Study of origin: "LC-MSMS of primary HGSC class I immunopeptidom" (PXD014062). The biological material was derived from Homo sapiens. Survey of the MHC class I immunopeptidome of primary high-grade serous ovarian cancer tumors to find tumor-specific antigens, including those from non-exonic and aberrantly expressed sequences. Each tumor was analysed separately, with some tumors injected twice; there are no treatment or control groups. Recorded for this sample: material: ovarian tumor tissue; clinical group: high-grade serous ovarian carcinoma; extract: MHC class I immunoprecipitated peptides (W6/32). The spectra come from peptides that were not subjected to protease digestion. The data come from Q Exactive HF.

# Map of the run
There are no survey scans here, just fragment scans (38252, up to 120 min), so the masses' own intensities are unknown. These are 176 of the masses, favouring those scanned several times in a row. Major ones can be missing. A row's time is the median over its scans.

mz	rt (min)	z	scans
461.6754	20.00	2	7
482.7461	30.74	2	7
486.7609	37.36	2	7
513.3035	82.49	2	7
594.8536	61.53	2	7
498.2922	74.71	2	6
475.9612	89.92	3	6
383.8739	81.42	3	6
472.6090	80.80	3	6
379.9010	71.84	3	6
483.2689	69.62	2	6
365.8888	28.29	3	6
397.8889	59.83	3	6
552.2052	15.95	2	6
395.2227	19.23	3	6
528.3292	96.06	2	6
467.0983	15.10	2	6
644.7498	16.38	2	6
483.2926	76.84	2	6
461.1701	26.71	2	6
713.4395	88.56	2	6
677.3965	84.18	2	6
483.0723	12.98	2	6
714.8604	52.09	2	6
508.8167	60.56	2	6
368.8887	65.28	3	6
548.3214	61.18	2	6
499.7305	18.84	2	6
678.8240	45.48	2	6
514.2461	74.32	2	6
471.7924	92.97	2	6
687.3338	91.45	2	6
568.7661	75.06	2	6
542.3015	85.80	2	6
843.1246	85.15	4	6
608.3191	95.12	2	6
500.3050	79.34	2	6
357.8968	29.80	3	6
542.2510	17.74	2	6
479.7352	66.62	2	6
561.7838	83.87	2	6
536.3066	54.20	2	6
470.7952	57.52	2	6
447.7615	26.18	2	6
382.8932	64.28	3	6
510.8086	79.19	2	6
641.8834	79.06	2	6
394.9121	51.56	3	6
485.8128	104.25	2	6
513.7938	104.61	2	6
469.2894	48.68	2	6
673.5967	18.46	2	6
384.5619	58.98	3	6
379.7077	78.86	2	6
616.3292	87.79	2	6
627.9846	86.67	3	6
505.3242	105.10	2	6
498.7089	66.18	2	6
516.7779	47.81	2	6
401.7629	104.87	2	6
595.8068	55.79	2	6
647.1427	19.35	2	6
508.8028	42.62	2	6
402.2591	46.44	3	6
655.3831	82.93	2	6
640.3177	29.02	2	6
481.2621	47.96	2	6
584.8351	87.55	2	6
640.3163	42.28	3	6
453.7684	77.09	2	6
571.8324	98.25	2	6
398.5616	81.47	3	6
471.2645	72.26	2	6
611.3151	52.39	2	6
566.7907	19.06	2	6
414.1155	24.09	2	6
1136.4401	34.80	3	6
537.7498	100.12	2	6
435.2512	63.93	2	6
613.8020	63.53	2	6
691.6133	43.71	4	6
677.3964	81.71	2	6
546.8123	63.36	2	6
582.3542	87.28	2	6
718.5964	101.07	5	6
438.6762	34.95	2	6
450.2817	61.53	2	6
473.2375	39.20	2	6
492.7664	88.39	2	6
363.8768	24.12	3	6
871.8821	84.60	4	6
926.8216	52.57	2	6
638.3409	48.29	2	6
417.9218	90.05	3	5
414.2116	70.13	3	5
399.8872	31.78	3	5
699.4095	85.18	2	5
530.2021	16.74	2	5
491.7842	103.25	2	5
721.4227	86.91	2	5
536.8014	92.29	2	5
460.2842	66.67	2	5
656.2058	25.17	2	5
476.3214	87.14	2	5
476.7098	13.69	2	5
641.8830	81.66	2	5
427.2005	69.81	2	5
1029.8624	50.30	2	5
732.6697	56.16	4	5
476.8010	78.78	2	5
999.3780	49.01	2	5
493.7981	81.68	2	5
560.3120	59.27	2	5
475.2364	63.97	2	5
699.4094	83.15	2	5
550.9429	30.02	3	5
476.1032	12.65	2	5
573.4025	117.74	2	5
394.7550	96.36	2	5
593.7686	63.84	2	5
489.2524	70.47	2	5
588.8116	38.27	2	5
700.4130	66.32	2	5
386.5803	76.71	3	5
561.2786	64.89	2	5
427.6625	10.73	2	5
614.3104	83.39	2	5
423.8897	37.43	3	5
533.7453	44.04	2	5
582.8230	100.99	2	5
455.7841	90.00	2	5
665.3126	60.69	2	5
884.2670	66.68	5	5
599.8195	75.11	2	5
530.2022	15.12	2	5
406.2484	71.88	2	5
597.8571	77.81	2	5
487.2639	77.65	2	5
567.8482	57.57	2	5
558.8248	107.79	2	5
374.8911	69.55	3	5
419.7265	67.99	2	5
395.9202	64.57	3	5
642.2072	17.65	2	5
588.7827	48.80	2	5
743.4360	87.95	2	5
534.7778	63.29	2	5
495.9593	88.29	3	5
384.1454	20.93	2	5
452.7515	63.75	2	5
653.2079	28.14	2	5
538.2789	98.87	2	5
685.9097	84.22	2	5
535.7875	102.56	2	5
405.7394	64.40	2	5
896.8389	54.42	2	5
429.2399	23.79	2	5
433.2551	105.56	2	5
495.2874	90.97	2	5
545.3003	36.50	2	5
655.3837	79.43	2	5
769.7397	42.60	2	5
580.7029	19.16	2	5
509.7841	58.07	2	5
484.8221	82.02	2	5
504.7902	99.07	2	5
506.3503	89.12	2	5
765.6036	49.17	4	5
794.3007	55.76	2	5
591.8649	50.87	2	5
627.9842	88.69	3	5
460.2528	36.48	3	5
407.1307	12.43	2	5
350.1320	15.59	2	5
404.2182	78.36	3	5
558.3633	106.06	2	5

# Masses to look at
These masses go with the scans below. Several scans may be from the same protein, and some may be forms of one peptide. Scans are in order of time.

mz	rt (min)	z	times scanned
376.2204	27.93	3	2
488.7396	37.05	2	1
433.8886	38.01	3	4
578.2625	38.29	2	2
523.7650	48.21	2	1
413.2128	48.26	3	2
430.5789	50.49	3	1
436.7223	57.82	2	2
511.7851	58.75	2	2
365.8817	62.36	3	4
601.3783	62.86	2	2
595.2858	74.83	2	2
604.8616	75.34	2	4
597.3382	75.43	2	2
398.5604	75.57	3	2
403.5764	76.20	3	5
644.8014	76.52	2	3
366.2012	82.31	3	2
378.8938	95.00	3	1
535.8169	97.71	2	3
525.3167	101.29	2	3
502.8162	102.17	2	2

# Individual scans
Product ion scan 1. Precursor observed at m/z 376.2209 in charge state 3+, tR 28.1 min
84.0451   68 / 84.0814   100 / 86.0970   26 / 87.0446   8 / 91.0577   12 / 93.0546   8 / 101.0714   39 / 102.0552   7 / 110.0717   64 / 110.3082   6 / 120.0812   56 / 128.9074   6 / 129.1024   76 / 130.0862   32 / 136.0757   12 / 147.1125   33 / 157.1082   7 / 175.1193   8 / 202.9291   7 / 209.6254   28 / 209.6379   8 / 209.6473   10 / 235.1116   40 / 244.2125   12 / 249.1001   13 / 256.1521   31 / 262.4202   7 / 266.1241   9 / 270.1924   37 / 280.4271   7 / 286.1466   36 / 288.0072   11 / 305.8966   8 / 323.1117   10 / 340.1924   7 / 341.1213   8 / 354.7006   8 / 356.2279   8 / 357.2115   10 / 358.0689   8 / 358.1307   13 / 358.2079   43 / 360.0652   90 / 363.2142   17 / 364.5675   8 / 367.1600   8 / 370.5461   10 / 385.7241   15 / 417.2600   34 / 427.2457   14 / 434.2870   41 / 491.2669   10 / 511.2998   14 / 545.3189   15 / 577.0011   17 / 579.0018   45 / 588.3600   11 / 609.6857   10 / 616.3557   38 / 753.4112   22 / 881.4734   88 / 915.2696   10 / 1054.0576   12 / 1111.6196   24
Peptide candidates:
1. RLFQAHQVK (99%)
Source protein: MRN complex-interacting protein (MRNIP, Q6NTE8)
Fragment annotation:
* 84.05 = imm(Q-NH3)
* 84.08 = imm(K-NH3)
* 86.10 = imm(L/I)
* 101.07 = imm(Q)
* 110.07 = imm(H)
* 120.08 = imm(F)
* 129.10 = y1-H2O
* 130.09 = y1-NH3
* 147.11 = y1
* 256.15 = y4²⁺
* 270.19 = b2
* 356.23 = y3-H2O
* 357.21 = y3-NH3
* 370.55 = precursor-NH3³⁺
* 417.26 = b3
* 511.30 = y4
* 545.32 = b4
* 588.36 = a5
* 616.36 = b5
* 753.41 = b6
* 881.47 = b7

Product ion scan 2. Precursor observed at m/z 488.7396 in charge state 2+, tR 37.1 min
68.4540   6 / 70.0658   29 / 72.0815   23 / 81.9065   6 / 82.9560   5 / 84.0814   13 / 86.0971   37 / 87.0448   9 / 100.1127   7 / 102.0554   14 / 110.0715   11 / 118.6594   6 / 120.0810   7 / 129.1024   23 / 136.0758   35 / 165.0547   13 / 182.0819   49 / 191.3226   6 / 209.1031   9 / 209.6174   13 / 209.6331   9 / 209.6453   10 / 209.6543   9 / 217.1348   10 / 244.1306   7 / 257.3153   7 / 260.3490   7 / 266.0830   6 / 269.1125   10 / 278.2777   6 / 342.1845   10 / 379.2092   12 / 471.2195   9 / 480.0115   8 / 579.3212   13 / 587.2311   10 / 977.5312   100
Peptide candidates:
1. HAVAVTESY (95%)
Source protein: Kelch-like protein 11 (KLHL11, Q9NVR0)
Fragment annotation:
* 72.08 = imm(V)
* 102.06 = imm(E)
* 110.07 = imm(H)
* 136.08 = imm(Y)
* 182.08 = y1
* 209.10 = b2
* 269.11 = y2
* 379.21 = b4
* 579.32 = b6

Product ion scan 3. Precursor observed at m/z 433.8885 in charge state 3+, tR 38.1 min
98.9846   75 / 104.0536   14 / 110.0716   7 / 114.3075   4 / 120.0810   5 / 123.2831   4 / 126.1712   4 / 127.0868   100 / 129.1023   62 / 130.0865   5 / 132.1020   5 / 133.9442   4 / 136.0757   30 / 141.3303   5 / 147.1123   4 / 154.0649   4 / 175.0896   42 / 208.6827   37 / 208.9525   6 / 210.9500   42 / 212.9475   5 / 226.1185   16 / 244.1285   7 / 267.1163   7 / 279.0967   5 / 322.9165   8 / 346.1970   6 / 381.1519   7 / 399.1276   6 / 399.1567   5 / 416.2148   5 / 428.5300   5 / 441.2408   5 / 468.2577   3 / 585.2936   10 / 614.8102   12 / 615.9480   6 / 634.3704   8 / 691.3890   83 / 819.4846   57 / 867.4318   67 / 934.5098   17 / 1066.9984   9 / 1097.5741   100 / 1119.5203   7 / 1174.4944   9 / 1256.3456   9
Peptide candidates:
1. AMYDKGPFRSK (99%)
Source protein: NAD(P)H dehydrogenase [quinone] 1 (NQO1, P15559)
Fragment annotation:
* 104.05 = imm(M)
* 120.08 = imm(F)
* 129.10 = y1-H2O
* 130.09 = y1-NH3
* 136.08 = imm(Y)
* 147.11 = y1
* 175.09 = a2
* 244.13 = DK internal
* 279.10 = YD internal
* 346.20 = y6²⁺
* 614.81 = y10²⁺
* 634.37 = y5
* 691.39 = y6
* 819.48 = y7
* 934.51 = y8
* 1097.57 = y9

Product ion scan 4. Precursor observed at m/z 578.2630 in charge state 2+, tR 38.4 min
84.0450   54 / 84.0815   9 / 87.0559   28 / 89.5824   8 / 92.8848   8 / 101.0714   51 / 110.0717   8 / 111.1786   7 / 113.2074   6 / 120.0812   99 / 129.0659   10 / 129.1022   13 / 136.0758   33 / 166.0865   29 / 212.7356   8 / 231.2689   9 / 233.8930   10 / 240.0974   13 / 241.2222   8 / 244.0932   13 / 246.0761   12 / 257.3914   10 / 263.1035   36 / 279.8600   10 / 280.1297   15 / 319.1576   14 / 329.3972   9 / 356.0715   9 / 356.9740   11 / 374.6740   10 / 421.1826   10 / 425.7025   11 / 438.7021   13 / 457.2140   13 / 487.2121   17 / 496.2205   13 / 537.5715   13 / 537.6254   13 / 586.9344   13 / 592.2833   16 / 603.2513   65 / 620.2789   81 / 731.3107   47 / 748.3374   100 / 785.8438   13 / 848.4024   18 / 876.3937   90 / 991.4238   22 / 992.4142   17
Peptide candidates:
1. QRDGYQQNF (99%)
Source protein: Caprin-1 (CAPRIN1, Q14444)
Fragment annotation:
* 84.05 = imm(Q-NH3)
* 87.06 = imm(N)
* 101.07 = a1
* 120.08 = imm(F)
* 136.08 = imm(Y)
* 166.09 = y1
* 263.10 = y2-NH3
* 280.13 = y2
* 374.67 = b6²⁺
* 438.70 = b7²⁺
* 457.21 = b4
* 487.21 = b8-NH3²⁺
* 592.28 = a5
* 603.25 = b5-NH3
* 620.28 = b5
* 731.31 = b6-NH3
* 748.34 = b6
* 848.40 = a7
* 876.39 = b7

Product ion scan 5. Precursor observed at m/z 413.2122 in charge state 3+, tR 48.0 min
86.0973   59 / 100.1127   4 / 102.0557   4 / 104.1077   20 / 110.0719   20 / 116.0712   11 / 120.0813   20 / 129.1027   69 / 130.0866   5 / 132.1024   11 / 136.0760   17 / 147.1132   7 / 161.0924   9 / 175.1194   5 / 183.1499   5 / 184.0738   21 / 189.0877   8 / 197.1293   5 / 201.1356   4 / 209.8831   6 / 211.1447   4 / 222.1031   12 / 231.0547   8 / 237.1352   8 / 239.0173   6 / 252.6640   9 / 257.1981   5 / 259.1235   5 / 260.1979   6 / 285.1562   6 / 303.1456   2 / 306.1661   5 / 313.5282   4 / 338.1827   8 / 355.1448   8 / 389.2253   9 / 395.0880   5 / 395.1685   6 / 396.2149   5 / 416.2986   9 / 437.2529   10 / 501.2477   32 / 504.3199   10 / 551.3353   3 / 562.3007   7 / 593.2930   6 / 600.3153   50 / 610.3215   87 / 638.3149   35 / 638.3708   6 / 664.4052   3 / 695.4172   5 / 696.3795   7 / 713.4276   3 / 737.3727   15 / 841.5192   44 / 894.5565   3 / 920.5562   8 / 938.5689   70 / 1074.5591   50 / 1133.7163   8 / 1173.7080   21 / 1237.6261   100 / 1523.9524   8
Peptide candidates:
1. GRTWHVYRY (99%)
Source protein: Laminin subunit beta-2 (LAMB2, P55268)
Fragment annotation:
* 110.07 = imm(H)
* 136.08 = imm(Y)
* 338.18 = y2
* 501.25 = b4
* 600.32 = y4
* 610.32 = a5
* 638.31 = b5
* 737.37 = b6
* 1237.63 = precursor

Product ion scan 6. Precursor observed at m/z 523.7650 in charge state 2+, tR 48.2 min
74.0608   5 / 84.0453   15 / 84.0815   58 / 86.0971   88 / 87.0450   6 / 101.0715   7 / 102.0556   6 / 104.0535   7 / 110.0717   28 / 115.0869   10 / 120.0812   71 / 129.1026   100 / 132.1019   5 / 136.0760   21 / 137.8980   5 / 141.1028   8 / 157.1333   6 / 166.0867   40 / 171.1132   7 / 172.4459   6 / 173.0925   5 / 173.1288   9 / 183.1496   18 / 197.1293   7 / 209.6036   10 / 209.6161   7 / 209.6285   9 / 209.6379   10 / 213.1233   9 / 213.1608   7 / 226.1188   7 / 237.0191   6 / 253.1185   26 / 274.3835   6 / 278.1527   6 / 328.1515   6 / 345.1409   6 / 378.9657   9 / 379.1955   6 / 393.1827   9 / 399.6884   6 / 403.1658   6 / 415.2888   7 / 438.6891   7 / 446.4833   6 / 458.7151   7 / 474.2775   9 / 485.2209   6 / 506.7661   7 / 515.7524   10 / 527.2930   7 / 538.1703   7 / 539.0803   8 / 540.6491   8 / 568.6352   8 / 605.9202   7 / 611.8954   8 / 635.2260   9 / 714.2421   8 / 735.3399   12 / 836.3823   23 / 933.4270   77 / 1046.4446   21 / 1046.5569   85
Peptide candidates:
1. LPTENVDKM (65%)
Source protein: TRPM8 channel-associated factor 1 (TCAF1, Q9Y4C2), if the peptide is right
Fragment annotation:
* 74.06 = imm(T)
* 84.05 = imm(E-H2O)
* 84.08 = imm(K-NH3)
* 86.10 = imm(L/I)
* 102.06 = imm(E)
* 104.05 = imm(M)
* 183.15 = a2
* 278.15 = y2
* 328.15 = PTE internal
* 345.14 = TEN internal
* 393.18 = y3
* 458.72 = y8-NH3²⁺
* 735.34 = y6
* 836.38 = y7
* 933.43 = y8

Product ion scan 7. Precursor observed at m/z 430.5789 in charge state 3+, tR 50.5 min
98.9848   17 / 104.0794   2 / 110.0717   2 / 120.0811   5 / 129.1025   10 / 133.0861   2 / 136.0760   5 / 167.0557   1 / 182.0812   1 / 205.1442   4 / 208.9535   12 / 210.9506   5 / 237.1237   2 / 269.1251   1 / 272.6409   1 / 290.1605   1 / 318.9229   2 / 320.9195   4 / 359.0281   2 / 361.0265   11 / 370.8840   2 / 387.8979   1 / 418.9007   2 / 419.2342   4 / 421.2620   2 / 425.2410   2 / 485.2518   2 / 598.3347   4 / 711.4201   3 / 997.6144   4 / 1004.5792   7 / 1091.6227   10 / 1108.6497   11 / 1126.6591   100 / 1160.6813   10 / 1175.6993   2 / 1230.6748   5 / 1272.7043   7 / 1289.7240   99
Peptide candidates:
1. ERHRILFRY (99%)
Source protein: DNA topoisomerase 2-beta (TOP2B, Q02880)
Fragment annotation:
* 110.07 = imm(H)
* 120.08 = imm(F)
* 136.08 = imm(Y)
* 182.08 = y1
* 269.13 = b2-NH3
* 290.16 = b4²⁺
* 485.25 = y3
* 598.33 = y4
* 711.42 = y5
* 1004.58 = y7
* 1091.62 = b8-NH3
* 1108.65 = b8
* 1160.68 = y8
* 1289.72 = precursor

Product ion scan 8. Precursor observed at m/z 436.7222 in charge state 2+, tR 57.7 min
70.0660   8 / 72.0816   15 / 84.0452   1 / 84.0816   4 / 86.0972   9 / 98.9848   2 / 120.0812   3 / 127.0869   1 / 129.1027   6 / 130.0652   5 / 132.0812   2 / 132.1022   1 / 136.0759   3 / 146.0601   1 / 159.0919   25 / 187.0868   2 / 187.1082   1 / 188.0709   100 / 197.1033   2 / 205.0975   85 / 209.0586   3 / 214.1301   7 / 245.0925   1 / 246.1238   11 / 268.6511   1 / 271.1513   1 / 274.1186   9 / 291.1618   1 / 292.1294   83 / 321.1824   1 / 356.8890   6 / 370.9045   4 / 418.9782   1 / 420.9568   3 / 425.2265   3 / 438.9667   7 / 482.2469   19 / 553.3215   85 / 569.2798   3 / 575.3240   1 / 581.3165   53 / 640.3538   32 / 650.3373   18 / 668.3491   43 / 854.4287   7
Peptide candidates:
1. GRGPGGVSW (99%)
Source protein: Mucin-16 (MUC16, Q8WXI7)
Fragment annotation:
* 70.07 = imm(P)
* 72.08 = imm(V)
* 159.09 = imm(W)
* 187.09 = y1-H2O
* 187.11 = VS internal
* 197.10 = b2-NH3
* 205.10 = y1
* 214.13 = b2
* 271.15 = b3
* 274.12 = y2-H2O
* 291.16 = b7²⁺
* 292.13 = y2
* 425.23 = b5
* 482.25 = b6
* 553.32 = a7
* 581.32 = b7
* 640.35 = a8
* 650.34 = b8-H2O
* 668.35 = b8

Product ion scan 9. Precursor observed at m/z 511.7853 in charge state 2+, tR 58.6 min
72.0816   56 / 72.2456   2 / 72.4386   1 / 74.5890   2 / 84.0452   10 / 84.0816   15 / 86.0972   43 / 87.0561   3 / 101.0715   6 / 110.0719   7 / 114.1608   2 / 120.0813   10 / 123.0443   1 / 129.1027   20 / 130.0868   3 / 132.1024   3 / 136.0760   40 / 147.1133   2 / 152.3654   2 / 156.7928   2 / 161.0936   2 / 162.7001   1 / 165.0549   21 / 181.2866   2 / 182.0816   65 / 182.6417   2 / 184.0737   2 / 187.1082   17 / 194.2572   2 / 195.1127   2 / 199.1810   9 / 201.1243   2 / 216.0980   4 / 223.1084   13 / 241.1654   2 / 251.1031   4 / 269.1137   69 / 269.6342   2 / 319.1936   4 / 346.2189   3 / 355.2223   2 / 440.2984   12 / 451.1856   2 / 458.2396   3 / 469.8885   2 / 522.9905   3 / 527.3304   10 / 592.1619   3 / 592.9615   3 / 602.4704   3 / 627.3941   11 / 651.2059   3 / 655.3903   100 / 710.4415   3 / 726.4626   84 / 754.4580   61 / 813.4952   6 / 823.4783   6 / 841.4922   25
Peptide candidates:
1. GRILSQVSY (99%)
Source protein: cGMP-inhibited 3',5'-cyclic phosphodiesterase 3A (PDE3A, Q14432)
Fragment annotation:
* 72.08 = imm(V)
* 84.05 = imm(Q-NH3)
* 86.10 = imm(L/I)
* 101.07 = imm(Q)
* 136.08 = imm(Y)
* 182.08 = y1
* 187.11 = VS internal
* 201.12 = LS internal
* 216.10 = SQ internal
* 251.10 = y2-H2O
* 269.11 = y2
* 319.19 = b6-H2O²⁺
* 440.30 = b4
* 527.33 = b5
* 627.39 = a6
* 655.39 = b6
* 726.46 = a7
* 754.46 = b7
* 813.50 = a8
* 823.48 = b8-H2O
* 841.49 = b8

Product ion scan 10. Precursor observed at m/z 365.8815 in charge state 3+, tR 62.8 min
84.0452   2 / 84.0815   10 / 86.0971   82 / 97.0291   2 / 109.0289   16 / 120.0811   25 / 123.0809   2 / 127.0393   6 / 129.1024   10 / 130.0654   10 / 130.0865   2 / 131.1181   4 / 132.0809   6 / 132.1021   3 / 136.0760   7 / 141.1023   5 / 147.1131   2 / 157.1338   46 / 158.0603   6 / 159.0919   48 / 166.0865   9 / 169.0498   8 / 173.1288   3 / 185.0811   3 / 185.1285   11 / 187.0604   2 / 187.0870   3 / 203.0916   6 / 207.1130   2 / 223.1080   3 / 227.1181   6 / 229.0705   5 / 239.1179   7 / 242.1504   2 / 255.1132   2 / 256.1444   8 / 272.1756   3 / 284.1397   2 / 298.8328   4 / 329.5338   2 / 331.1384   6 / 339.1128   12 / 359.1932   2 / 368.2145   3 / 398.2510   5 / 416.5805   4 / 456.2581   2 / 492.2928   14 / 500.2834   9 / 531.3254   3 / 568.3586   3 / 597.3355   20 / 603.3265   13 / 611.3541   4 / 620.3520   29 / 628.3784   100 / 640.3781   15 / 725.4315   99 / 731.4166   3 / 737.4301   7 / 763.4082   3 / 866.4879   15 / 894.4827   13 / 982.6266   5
Peptide candidates:
1. ALWPPVREK (99%)
Source protein: TRPM8 channel-associated factor 1 (TCAF1, Q9Y4C2)
Fragment annotation:
* 84.05 = imm(E-H2O)
* 84.08 = imm(K-NH3)
* 86.10 = imm(L/I)
* 129.10 = y1-H2O
* 130.09 = y1-NH3
* 147.11 = y1
* 157.13 = a2
* 159.09 = imm(W)
* 185.13 = b2
* 256.14 = WP-CO internal
* 284.14 = WP internal
* 456.26 = y7²⁺
* 531.33 = y4
* 611.35 = y5-NH3
* 628.38 = y5
* 725.43 = y6
* 894.48 = y7-NH3

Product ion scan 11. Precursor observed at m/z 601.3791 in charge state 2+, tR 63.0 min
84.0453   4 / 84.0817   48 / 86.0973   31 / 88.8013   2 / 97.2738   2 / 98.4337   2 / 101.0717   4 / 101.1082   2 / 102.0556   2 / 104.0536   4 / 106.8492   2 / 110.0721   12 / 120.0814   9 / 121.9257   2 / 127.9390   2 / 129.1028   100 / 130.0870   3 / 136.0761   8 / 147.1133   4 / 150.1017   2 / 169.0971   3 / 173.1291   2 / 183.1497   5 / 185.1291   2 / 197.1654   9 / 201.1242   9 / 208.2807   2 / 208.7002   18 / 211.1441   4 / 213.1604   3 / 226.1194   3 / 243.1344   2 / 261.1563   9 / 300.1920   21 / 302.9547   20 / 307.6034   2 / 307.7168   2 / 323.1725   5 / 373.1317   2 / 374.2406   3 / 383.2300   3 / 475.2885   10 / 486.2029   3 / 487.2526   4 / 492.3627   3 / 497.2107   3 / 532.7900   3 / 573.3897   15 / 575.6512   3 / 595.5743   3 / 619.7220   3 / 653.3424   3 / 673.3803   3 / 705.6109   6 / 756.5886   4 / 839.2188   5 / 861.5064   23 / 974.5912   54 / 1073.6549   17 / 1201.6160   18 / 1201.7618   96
Peptide candidates:
1. KVLSSLVTLNK (99%)
Source protein: Rho guanine nucleotide exchange factor 7 (ARHGEF7, Q14155)
Fragment annotation:
* 84.08 = imm(K-NH3)
* 86.10 = imm(L/I)
* 101.11 = a1
* 129.10 = y1-H2O
* 130.09 = y1-NH3
* 147.11 = y1
* 211.14 = b2-NH3
* 261.16 = y2
* 300.19 = VLS internal
* 374.24 = y3
* 475.29 = y4
* 861.51 = y8
* 974.59 = y9
* 1073.65 = y10
* 1201.76 = precursor

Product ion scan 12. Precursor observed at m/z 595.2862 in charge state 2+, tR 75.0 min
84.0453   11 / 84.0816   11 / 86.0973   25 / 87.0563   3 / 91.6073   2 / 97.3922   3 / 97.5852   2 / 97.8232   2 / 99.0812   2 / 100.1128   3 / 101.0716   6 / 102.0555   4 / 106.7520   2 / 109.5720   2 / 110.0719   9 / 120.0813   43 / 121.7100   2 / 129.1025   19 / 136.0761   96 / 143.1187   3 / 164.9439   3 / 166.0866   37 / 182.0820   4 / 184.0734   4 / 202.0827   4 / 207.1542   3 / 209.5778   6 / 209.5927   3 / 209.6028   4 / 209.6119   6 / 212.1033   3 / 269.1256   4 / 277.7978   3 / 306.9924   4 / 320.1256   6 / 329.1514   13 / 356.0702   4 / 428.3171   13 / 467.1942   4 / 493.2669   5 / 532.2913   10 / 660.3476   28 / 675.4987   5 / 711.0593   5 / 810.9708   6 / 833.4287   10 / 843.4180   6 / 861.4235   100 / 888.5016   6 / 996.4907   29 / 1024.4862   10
Peptide candidates:
1. ERVFQSNYF (95%)
Source protein: Caprin-1 (CAPRIN1, Q14444)
Fragment annotation:
* 84.05 = imm(E-H2O)
* 87.06 = imm(N)
* 101.07 = imm(Q)
* 102.06 = a1
* 120.08 = imm(F)
* 136.08 = imm(Y)
* 166.09 = y1
* 184.07 = SN-H2O internal
* 202.08 = SN internal
* 269.13 = b2-NH3
* 329.15 = y2
* 532.29 = b4
* 660.35 = b5
* 833.43 = a7
* 843.42 = b7-H2O
* 861.42 = b7
* 996.49 = a8
* 1024.49 = b8

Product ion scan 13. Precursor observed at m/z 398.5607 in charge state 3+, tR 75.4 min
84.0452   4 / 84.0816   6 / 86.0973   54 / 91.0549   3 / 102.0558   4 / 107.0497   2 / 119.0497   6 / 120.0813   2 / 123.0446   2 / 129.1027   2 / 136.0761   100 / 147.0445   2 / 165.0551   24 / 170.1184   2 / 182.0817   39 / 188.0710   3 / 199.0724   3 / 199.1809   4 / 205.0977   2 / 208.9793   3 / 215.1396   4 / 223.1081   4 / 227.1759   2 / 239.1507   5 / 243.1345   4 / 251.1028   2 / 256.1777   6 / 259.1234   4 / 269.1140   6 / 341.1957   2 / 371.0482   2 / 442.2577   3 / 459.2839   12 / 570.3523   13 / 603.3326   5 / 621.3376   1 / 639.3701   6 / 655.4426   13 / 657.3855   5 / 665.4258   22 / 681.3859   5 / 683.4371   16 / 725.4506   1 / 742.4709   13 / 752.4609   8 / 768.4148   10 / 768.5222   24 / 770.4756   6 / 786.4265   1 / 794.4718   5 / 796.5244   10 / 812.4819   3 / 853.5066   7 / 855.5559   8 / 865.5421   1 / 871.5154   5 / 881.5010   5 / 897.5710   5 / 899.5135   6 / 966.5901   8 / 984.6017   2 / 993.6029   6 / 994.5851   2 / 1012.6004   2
Peptide candidates:
1. VRWKIIESY (99%)
Source protein: Macrophage colony-stimulating factor 1 receptor (CSF1R, P07333)
Fragment annotation:
* 84.05 = imm(E-H2O)
* 84.08 = imm(K-NH3)
* 86.10 = imm(L/I)
* 102.06 = imm(E)
* 136.08 = imm(Y)
* 182.08 = y1
* 199.18 = II-CO internal
* 215.14 = IE-CO internal
* 227.18 = II internal
* 239.15 = b2-NH3
* 243.13 = IE internal
* 251.10 = y2-H2O
* 256.18 = b2
* 269.11 = y2
* 442.26 = b3
* 570.35 = b4
* 655.44 = a5
* 665.43 = b5-H2O
* 683.44 = b5
* 768.52 = a6
* 796.52 = b6
* 984.60 = a8
* 994.59 = b8-H2O
* 1012.60 = b8

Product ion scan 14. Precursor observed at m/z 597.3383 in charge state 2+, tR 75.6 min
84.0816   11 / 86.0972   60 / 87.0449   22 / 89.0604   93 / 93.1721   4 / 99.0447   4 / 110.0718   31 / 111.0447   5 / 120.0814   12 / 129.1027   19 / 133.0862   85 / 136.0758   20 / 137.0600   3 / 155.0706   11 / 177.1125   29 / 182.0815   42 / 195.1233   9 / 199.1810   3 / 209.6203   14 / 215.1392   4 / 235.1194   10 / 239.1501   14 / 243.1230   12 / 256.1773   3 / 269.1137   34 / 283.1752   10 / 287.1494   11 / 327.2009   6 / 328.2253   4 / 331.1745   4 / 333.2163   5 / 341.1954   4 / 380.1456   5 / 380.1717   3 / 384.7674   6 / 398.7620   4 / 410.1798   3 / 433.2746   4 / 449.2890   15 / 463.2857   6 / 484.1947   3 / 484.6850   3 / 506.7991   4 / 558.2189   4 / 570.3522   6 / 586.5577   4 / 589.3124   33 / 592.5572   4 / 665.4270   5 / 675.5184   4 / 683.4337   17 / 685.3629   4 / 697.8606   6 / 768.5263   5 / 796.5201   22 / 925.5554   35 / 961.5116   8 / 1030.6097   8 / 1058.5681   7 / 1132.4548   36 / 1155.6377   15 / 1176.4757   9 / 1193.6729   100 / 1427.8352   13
The same neutral mass as scan 13, at another charge and at about the same time. Recurring here: scan 13's b2, b4, b5, b6, y1 and y2.
Peptide candidates:
1. VRWKIIESY (99%)
Source protein: Macrophage colony-stimulating factor 1 receptor (CSF1R, P07333)
Fragment annotation:
* 84.08 = imm(K-NH3)
* 86.10 = imm(L/I)
* 136.08 = imm(Y)
* 182.08 = y1
* 239.15 = b2-NH3
* 256.18 = b2
* 269.11 = y2
* 333.22 = b5-H2O²⁺
* 380.15 = y3-H2O
* 398.76 = b6²⁺
* 463.29 = b7²⁺
* 506.80 = b8²⁺
* 570.35 = b4
* 665.43 = b5-H2O
* 683.43 = b5
* 768.53 = a6
* 796.52 = b6
* 925.56 = b7
* 1193.67 = precursor

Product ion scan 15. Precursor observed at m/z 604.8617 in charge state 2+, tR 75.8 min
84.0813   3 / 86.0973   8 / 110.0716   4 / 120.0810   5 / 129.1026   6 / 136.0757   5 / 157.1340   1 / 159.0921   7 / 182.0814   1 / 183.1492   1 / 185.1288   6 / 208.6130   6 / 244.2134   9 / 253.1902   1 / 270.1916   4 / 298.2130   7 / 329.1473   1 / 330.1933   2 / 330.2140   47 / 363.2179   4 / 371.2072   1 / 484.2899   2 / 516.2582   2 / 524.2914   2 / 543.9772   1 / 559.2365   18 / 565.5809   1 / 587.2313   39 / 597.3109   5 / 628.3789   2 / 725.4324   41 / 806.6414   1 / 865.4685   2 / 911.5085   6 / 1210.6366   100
Against scan 10, the neutral mass is about 113.09 Da heavier. Shared peaks include scan 10's y5 and y6. Shifted by that mass: that scan's b2 to 298.21 (b3 here).
Peptide candidates:
1. IALWPPVREK (90%)
Source protein: TRPM8 channel-associated factor 1 (TCAF1, Q9Y4C2)
Fragment annotation:
* 84.08 = imm(K-NH3)
* 86.10 = imm(L/I)
* 129.10 = y1-H2O
* 157.13 = a2
* 159.09 = imm(W)
* 185.13 = b2
* 298.21 = b3
* 363.22 = y6²⁺
* 371.21 = ALW internal
* 484.29 = b4
* 628.38 = y5
* 725.43 = y6
* 911.51 = y7

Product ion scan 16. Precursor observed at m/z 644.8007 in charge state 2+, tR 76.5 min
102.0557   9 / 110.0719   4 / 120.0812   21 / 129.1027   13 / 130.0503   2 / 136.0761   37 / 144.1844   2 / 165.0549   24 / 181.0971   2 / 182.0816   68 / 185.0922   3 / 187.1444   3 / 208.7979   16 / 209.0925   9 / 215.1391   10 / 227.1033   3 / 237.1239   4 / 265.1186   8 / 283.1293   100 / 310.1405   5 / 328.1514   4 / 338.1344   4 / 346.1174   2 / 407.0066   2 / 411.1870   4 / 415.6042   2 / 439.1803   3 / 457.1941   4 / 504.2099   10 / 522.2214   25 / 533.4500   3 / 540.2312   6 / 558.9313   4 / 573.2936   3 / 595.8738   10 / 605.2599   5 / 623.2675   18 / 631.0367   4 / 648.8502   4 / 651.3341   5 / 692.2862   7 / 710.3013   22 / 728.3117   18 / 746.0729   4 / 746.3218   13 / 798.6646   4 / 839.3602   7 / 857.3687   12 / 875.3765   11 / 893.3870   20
Peptide candidates:
1. EPETTTSFITY (99%)
Source protein: Mucin-16 (MUC16, Q8WXI7)
Fragment annotation:
* 102.06 = a1
* 120.08 = imm(F)
* 136.08 = imm(Y)
* 182.08 = y1
* 187.14 = IT-CO internal
* 209.09 = b2-H2O
* 215.14 = IT internal
* 227.10 = b2
* 265.12 = y2-H2O
* 283.13 = y2
* 328.15 = a3
* 338.13 = b3-H2O
* 439.18 = b4-H2O
* 457.19 = b4
* 540.23 = b5-H2O
* 728.31 = b7-H2O
* 746.32 = b7
* 875.38 = b8-H2O
* 893.39 = b8

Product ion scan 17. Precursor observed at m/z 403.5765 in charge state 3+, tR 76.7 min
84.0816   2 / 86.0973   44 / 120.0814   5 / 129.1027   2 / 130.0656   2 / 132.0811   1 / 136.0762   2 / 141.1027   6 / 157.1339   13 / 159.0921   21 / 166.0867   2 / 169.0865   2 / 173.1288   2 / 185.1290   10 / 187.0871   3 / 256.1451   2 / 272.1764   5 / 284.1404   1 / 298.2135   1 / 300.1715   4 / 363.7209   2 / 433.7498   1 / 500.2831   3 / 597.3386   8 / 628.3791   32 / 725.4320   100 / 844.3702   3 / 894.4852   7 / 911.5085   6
Same neutral mass as scan 15, at another charge. Shared peaks include that scan's b2, b3, y5, y6 and y7.
Peptide candidates:
1. IALWPPVREK (90%)
Source protein: TRPM8 channel-associated factor 1 (TCAF1, Q9Y4C2)
Fragment annotation:
* 84.08 = imm(K-NH3)
* 86.10 = imm(L/I)
* 129.10 = y1-H2O
* 157.13 = a2
* 159.09 = imm(W)
* 185.13 = b2
* 256.15 = WP-CO internal
* 272.18 = LW-CO internal
* 284.14 = WP internal
* 298.21 = b3
* 300.17 = LW internal
* 628.38 = y5
* 725.43 = y6
* 894.49 = y7-NH3
* 911.51 = y7

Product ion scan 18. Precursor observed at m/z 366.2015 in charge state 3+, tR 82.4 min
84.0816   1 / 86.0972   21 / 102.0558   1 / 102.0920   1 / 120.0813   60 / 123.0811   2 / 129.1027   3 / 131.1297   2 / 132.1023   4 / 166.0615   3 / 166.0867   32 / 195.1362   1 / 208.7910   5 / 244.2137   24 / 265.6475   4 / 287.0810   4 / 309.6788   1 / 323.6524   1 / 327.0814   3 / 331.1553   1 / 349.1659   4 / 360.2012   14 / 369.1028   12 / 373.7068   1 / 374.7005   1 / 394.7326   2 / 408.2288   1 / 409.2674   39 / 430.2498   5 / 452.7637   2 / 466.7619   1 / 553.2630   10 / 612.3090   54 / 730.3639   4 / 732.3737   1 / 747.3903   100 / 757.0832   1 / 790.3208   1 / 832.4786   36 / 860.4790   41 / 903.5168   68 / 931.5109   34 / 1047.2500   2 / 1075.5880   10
Peptide candidates:
1. TRGRFELAF (99%)
Source protein: Mitochondrial import inner membrane translocase subunit Tim23 (TIMM23, O14925)
Fragment annotation:
* 86.10 = imm(L/I)
* 102.06 = imm(E)
* 120.08 = imm(F)
* 166.09 = y1
* 309.68 = b5²⁺
* 360.20 = precursor-H2O³⁺
* 730.36 = b6-NH3
* 747.39 = b6
* 832.48 = a7
* 860.48 = b7
* 903.52 = a8
* 931.51 = b8

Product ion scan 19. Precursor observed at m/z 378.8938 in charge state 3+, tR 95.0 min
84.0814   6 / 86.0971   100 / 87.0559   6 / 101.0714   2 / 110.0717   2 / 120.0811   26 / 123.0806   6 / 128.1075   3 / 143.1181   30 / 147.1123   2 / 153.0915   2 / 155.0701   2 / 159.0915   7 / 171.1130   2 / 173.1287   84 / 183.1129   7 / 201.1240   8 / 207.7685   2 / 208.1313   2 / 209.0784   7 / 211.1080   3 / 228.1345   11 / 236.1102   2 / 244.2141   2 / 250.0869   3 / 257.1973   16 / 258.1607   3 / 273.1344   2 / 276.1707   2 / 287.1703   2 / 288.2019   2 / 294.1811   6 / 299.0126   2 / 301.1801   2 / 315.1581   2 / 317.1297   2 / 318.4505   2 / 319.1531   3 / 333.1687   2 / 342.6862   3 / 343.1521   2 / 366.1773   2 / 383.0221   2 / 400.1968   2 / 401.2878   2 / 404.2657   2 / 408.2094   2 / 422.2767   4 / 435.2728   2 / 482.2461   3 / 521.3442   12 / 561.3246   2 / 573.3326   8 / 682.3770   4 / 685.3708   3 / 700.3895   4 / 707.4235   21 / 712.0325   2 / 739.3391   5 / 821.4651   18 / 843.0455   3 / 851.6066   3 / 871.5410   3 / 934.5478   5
Peptide candidates:
1. SILNWVKFK (99%)
Source protein: DNA topoisomerase 2-beta (TOP2B, Q02880) (or a close relative)
Fragment annotation:
* 84.08 = imm(K-NH3)
* 86.10 = imm(L/I)
* 87.06 = imm(N)
* 120.08 = imm(F)
* 147.11 = y1
* 159.09 = imm(W)
* 173.13 = a2
* 183.11 = b2-H2O
* 201.12 = b2
* 228.13 = LN internal
* 276.17 = y2-H2O
* 294.18 = y2
* 400.20 = NWV internal
* 404.27 = y3-H2O
* 422.28 = y3
* 521.34 = y4
* 707.42 = y5
* 821.47 = y6
* 934.55 = y7

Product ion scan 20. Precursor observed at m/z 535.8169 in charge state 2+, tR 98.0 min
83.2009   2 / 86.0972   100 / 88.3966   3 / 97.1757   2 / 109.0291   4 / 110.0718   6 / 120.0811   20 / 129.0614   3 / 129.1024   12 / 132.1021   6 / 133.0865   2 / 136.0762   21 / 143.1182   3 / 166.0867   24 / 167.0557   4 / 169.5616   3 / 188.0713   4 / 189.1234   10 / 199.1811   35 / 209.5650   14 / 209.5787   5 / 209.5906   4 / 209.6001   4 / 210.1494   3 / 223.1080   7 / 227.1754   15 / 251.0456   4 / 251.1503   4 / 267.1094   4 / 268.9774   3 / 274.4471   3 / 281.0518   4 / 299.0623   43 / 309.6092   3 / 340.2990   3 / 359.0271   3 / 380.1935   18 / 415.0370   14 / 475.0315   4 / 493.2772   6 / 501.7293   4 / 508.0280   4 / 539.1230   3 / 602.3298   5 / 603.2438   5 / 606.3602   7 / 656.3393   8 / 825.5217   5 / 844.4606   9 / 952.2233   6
Peptide candidates:
1. ILIEHLYGL (85%)
Source protein: Prolow-density lipoprotein receptor-related protein 1 (LRP1, Q07954)
Fragment annotation:
* 86.10 = imm(L/I)
* 110.07 = imm(H)
* 132.10 = y1
* 136.08 = imm(Y)
* 189.12 = y2
* 199.18 = a2
* 227.18 = b2
* 251.15 = HL internal
* 267.11 = EH internal
* 380.19 = IEH internal
* 493.28 = LIEH internal
* 602.33 = y5
* 606.36 = b5
* 844.46 = y7

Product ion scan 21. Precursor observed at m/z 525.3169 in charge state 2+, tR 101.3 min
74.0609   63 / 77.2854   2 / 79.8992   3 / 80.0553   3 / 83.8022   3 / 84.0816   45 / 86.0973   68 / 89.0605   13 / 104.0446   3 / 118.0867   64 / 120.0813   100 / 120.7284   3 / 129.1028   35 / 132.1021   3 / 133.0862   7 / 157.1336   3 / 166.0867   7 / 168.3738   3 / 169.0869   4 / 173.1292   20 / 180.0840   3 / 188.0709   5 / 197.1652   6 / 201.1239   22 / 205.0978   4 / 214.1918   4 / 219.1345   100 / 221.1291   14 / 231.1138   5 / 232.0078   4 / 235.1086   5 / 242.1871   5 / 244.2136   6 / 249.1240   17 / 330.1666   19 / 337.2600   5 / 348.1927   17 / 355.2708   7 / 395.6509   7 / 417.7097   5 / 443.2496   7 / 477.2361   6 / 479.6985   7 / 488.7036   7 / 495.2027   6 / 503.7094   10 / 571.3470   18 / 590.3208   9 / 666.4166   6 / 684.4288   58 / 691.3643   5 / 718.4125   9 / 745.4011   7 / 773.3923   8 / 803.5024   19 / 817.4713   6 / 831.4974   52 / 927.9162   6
Peptide candidates:
1. KILSELFTV (95%)
Source protein: G2/M phase-specific E3 ubiquitin-protein ligase (G2E3, Q7L622)
Fragment annotation:
* 74.06 = imm(T)
* 84.08 = imm(K-NH3)
* 86.10 = imm(L/I)
* 118.09 = y1
* 120.08 = imm(F)
* 201.12 = y2-H2O
* 214.19 = a2
* 219.13 = y2
* 221.13 = FT-CO internal
* 231.11 = FT-H2O internal
* 242.19 = b2
* 249.12 = FT internal
* 330.17 = LSE internal
* 337.26 = b3-H2O
* 348.19 = y3-H2O
* 355.27 = b3
* 443.25 = ILSE internal
* 477.24 = SELF internal
* 571.35 = b5
* 590.32 = y5-H2O
* 666.42 = b6-H2O
* 684.43 = b6
* 803.50 = a7
* 831.50 = b7

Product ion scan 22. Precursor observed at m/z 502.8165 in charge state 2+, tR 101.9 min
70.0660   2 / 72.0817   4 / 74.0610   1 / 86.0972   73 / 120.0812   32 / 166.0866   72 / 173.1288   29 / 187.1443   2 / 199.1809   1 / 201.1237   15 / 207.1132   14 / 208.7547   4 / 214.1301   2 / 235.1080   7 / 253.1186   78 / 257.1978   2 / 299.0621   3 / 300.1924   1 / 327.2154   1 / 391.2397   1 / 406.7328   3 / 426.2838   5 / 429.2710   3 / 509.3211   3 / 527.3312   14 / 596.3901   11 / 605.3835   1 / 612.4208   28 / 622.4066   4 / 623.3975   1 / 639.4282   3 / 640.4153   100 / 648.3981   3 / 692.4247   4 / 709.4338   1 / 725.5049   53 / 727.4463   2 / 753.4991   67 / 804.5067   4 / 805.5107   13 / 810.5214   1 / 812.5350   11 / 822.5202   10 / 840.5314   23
Peptide candidates:
1. GRIVTLISF-[-0.9840] (99%)
Source protein: Induced myeloid leukemia cell differentiation protein Mcl-1 (MCL1, Q07820)
Fragment annotation:
* 72.08 = imm(V)
* 74.06 = imm(T)
* 86.10 = imm(L/I)
* 120.08 = imm(F)
* 173.13 = VT-CO internal
* 201.12 = VT internal
* 214.13 = b2
* 327.22 = b3
* 426.28 = b4
* 509.32 = b5-H2O
* 527.33 = b5
* 612.42 = a6
* 622.41 = b6-H2O
* 640.42 = b6
* 725.50 = a7
* 753.50 = b7
* 812.54 = a8
* 822.52 = b8-H2O
* 840.53 = b8

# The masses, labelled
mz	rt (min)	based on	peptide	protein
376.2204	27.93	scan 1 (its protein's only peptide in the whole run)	RLFQAHQVK	MRNIP (rests on one peptide)
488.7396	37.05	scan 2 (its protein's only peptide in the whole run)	HAVAVTESY	KLHL11 (rests on one peptide)
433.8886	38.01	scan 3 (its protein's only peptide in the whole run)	AMYDKGPFRSK	NQO1 (rests on one peptide)
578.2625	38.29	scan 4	QRDGYQQNF	CAPRIN1
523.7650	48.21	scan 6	LPTENVDKM (uncertain)	TCAF1, if the peptide is right
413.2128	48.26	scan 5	GRTWHVYRY	LAMB2
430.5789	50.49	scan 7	ERHRILFRY	TOP2B
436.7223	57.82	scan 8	GRGPGGVSW	MUC16
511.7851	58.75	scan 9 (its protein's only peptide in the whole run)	GRILSQVSY	PDE3A (rests on one peptide)
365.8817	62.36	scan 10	ALWPPVREK	TCAF1
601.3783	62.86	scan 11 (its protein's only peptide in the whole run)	KVLSSLVTLNK	ARHGEF7 (rests on one peptide)
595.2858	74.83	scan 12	ERVFQSNYF	CAPRIN1
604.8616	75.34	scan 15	IALWPPVREK	TCAF1
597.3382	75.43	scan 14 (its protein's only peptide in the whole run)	VRWKIIESY	CSF1R (rests on one peptide)
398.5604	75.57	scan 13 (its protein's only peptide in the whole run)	VRWKIIESY	CSF1R (rests on one peptide)
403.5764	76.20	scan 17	IALWPPVREK	TCAF1
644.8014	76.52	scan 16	EPETTTSFITY	MUC16
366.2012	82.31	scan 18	TRGRFELAF	TIMM23
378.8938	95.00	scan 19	SILNWVKFK	TOP2B (or a close relative)
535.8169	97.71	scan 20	ILIEHLYGL	LRP1
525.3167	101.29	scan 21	KILSELFTV	G2E3
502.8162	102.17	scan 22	GRIVTLISF-[-0.9840]	MCL1

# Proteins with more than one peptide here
- Scans 4 and 12: 2 peptides of Caprin-1 (CAPRIN1, Q14444). These scans cover residues 238-246 and 666-674 of its 709 residues.
- Scans 7 and 19: 2 peptides of DNA topoisomerase 2-beta (TOP2B, Q02880). These scans cover residues 431-439 and 653-661 of its 1626 residues. 1 of the peptides could also come from a close relative.
- Scans 8 and 16: 2 peptides of Mucin-16 (MUC16, Q8WXI7). These scans cover residues 7667-7675 and 11428-11438 of its 14507 residues.
- Scans 10, 15 and 17: 2 peptides of TRPM8 channel-associated factor 1 (TCAF1, Q9Y4C2). These scans cover residues 800-809 of its 921 residues. Scan 6 may belong here too.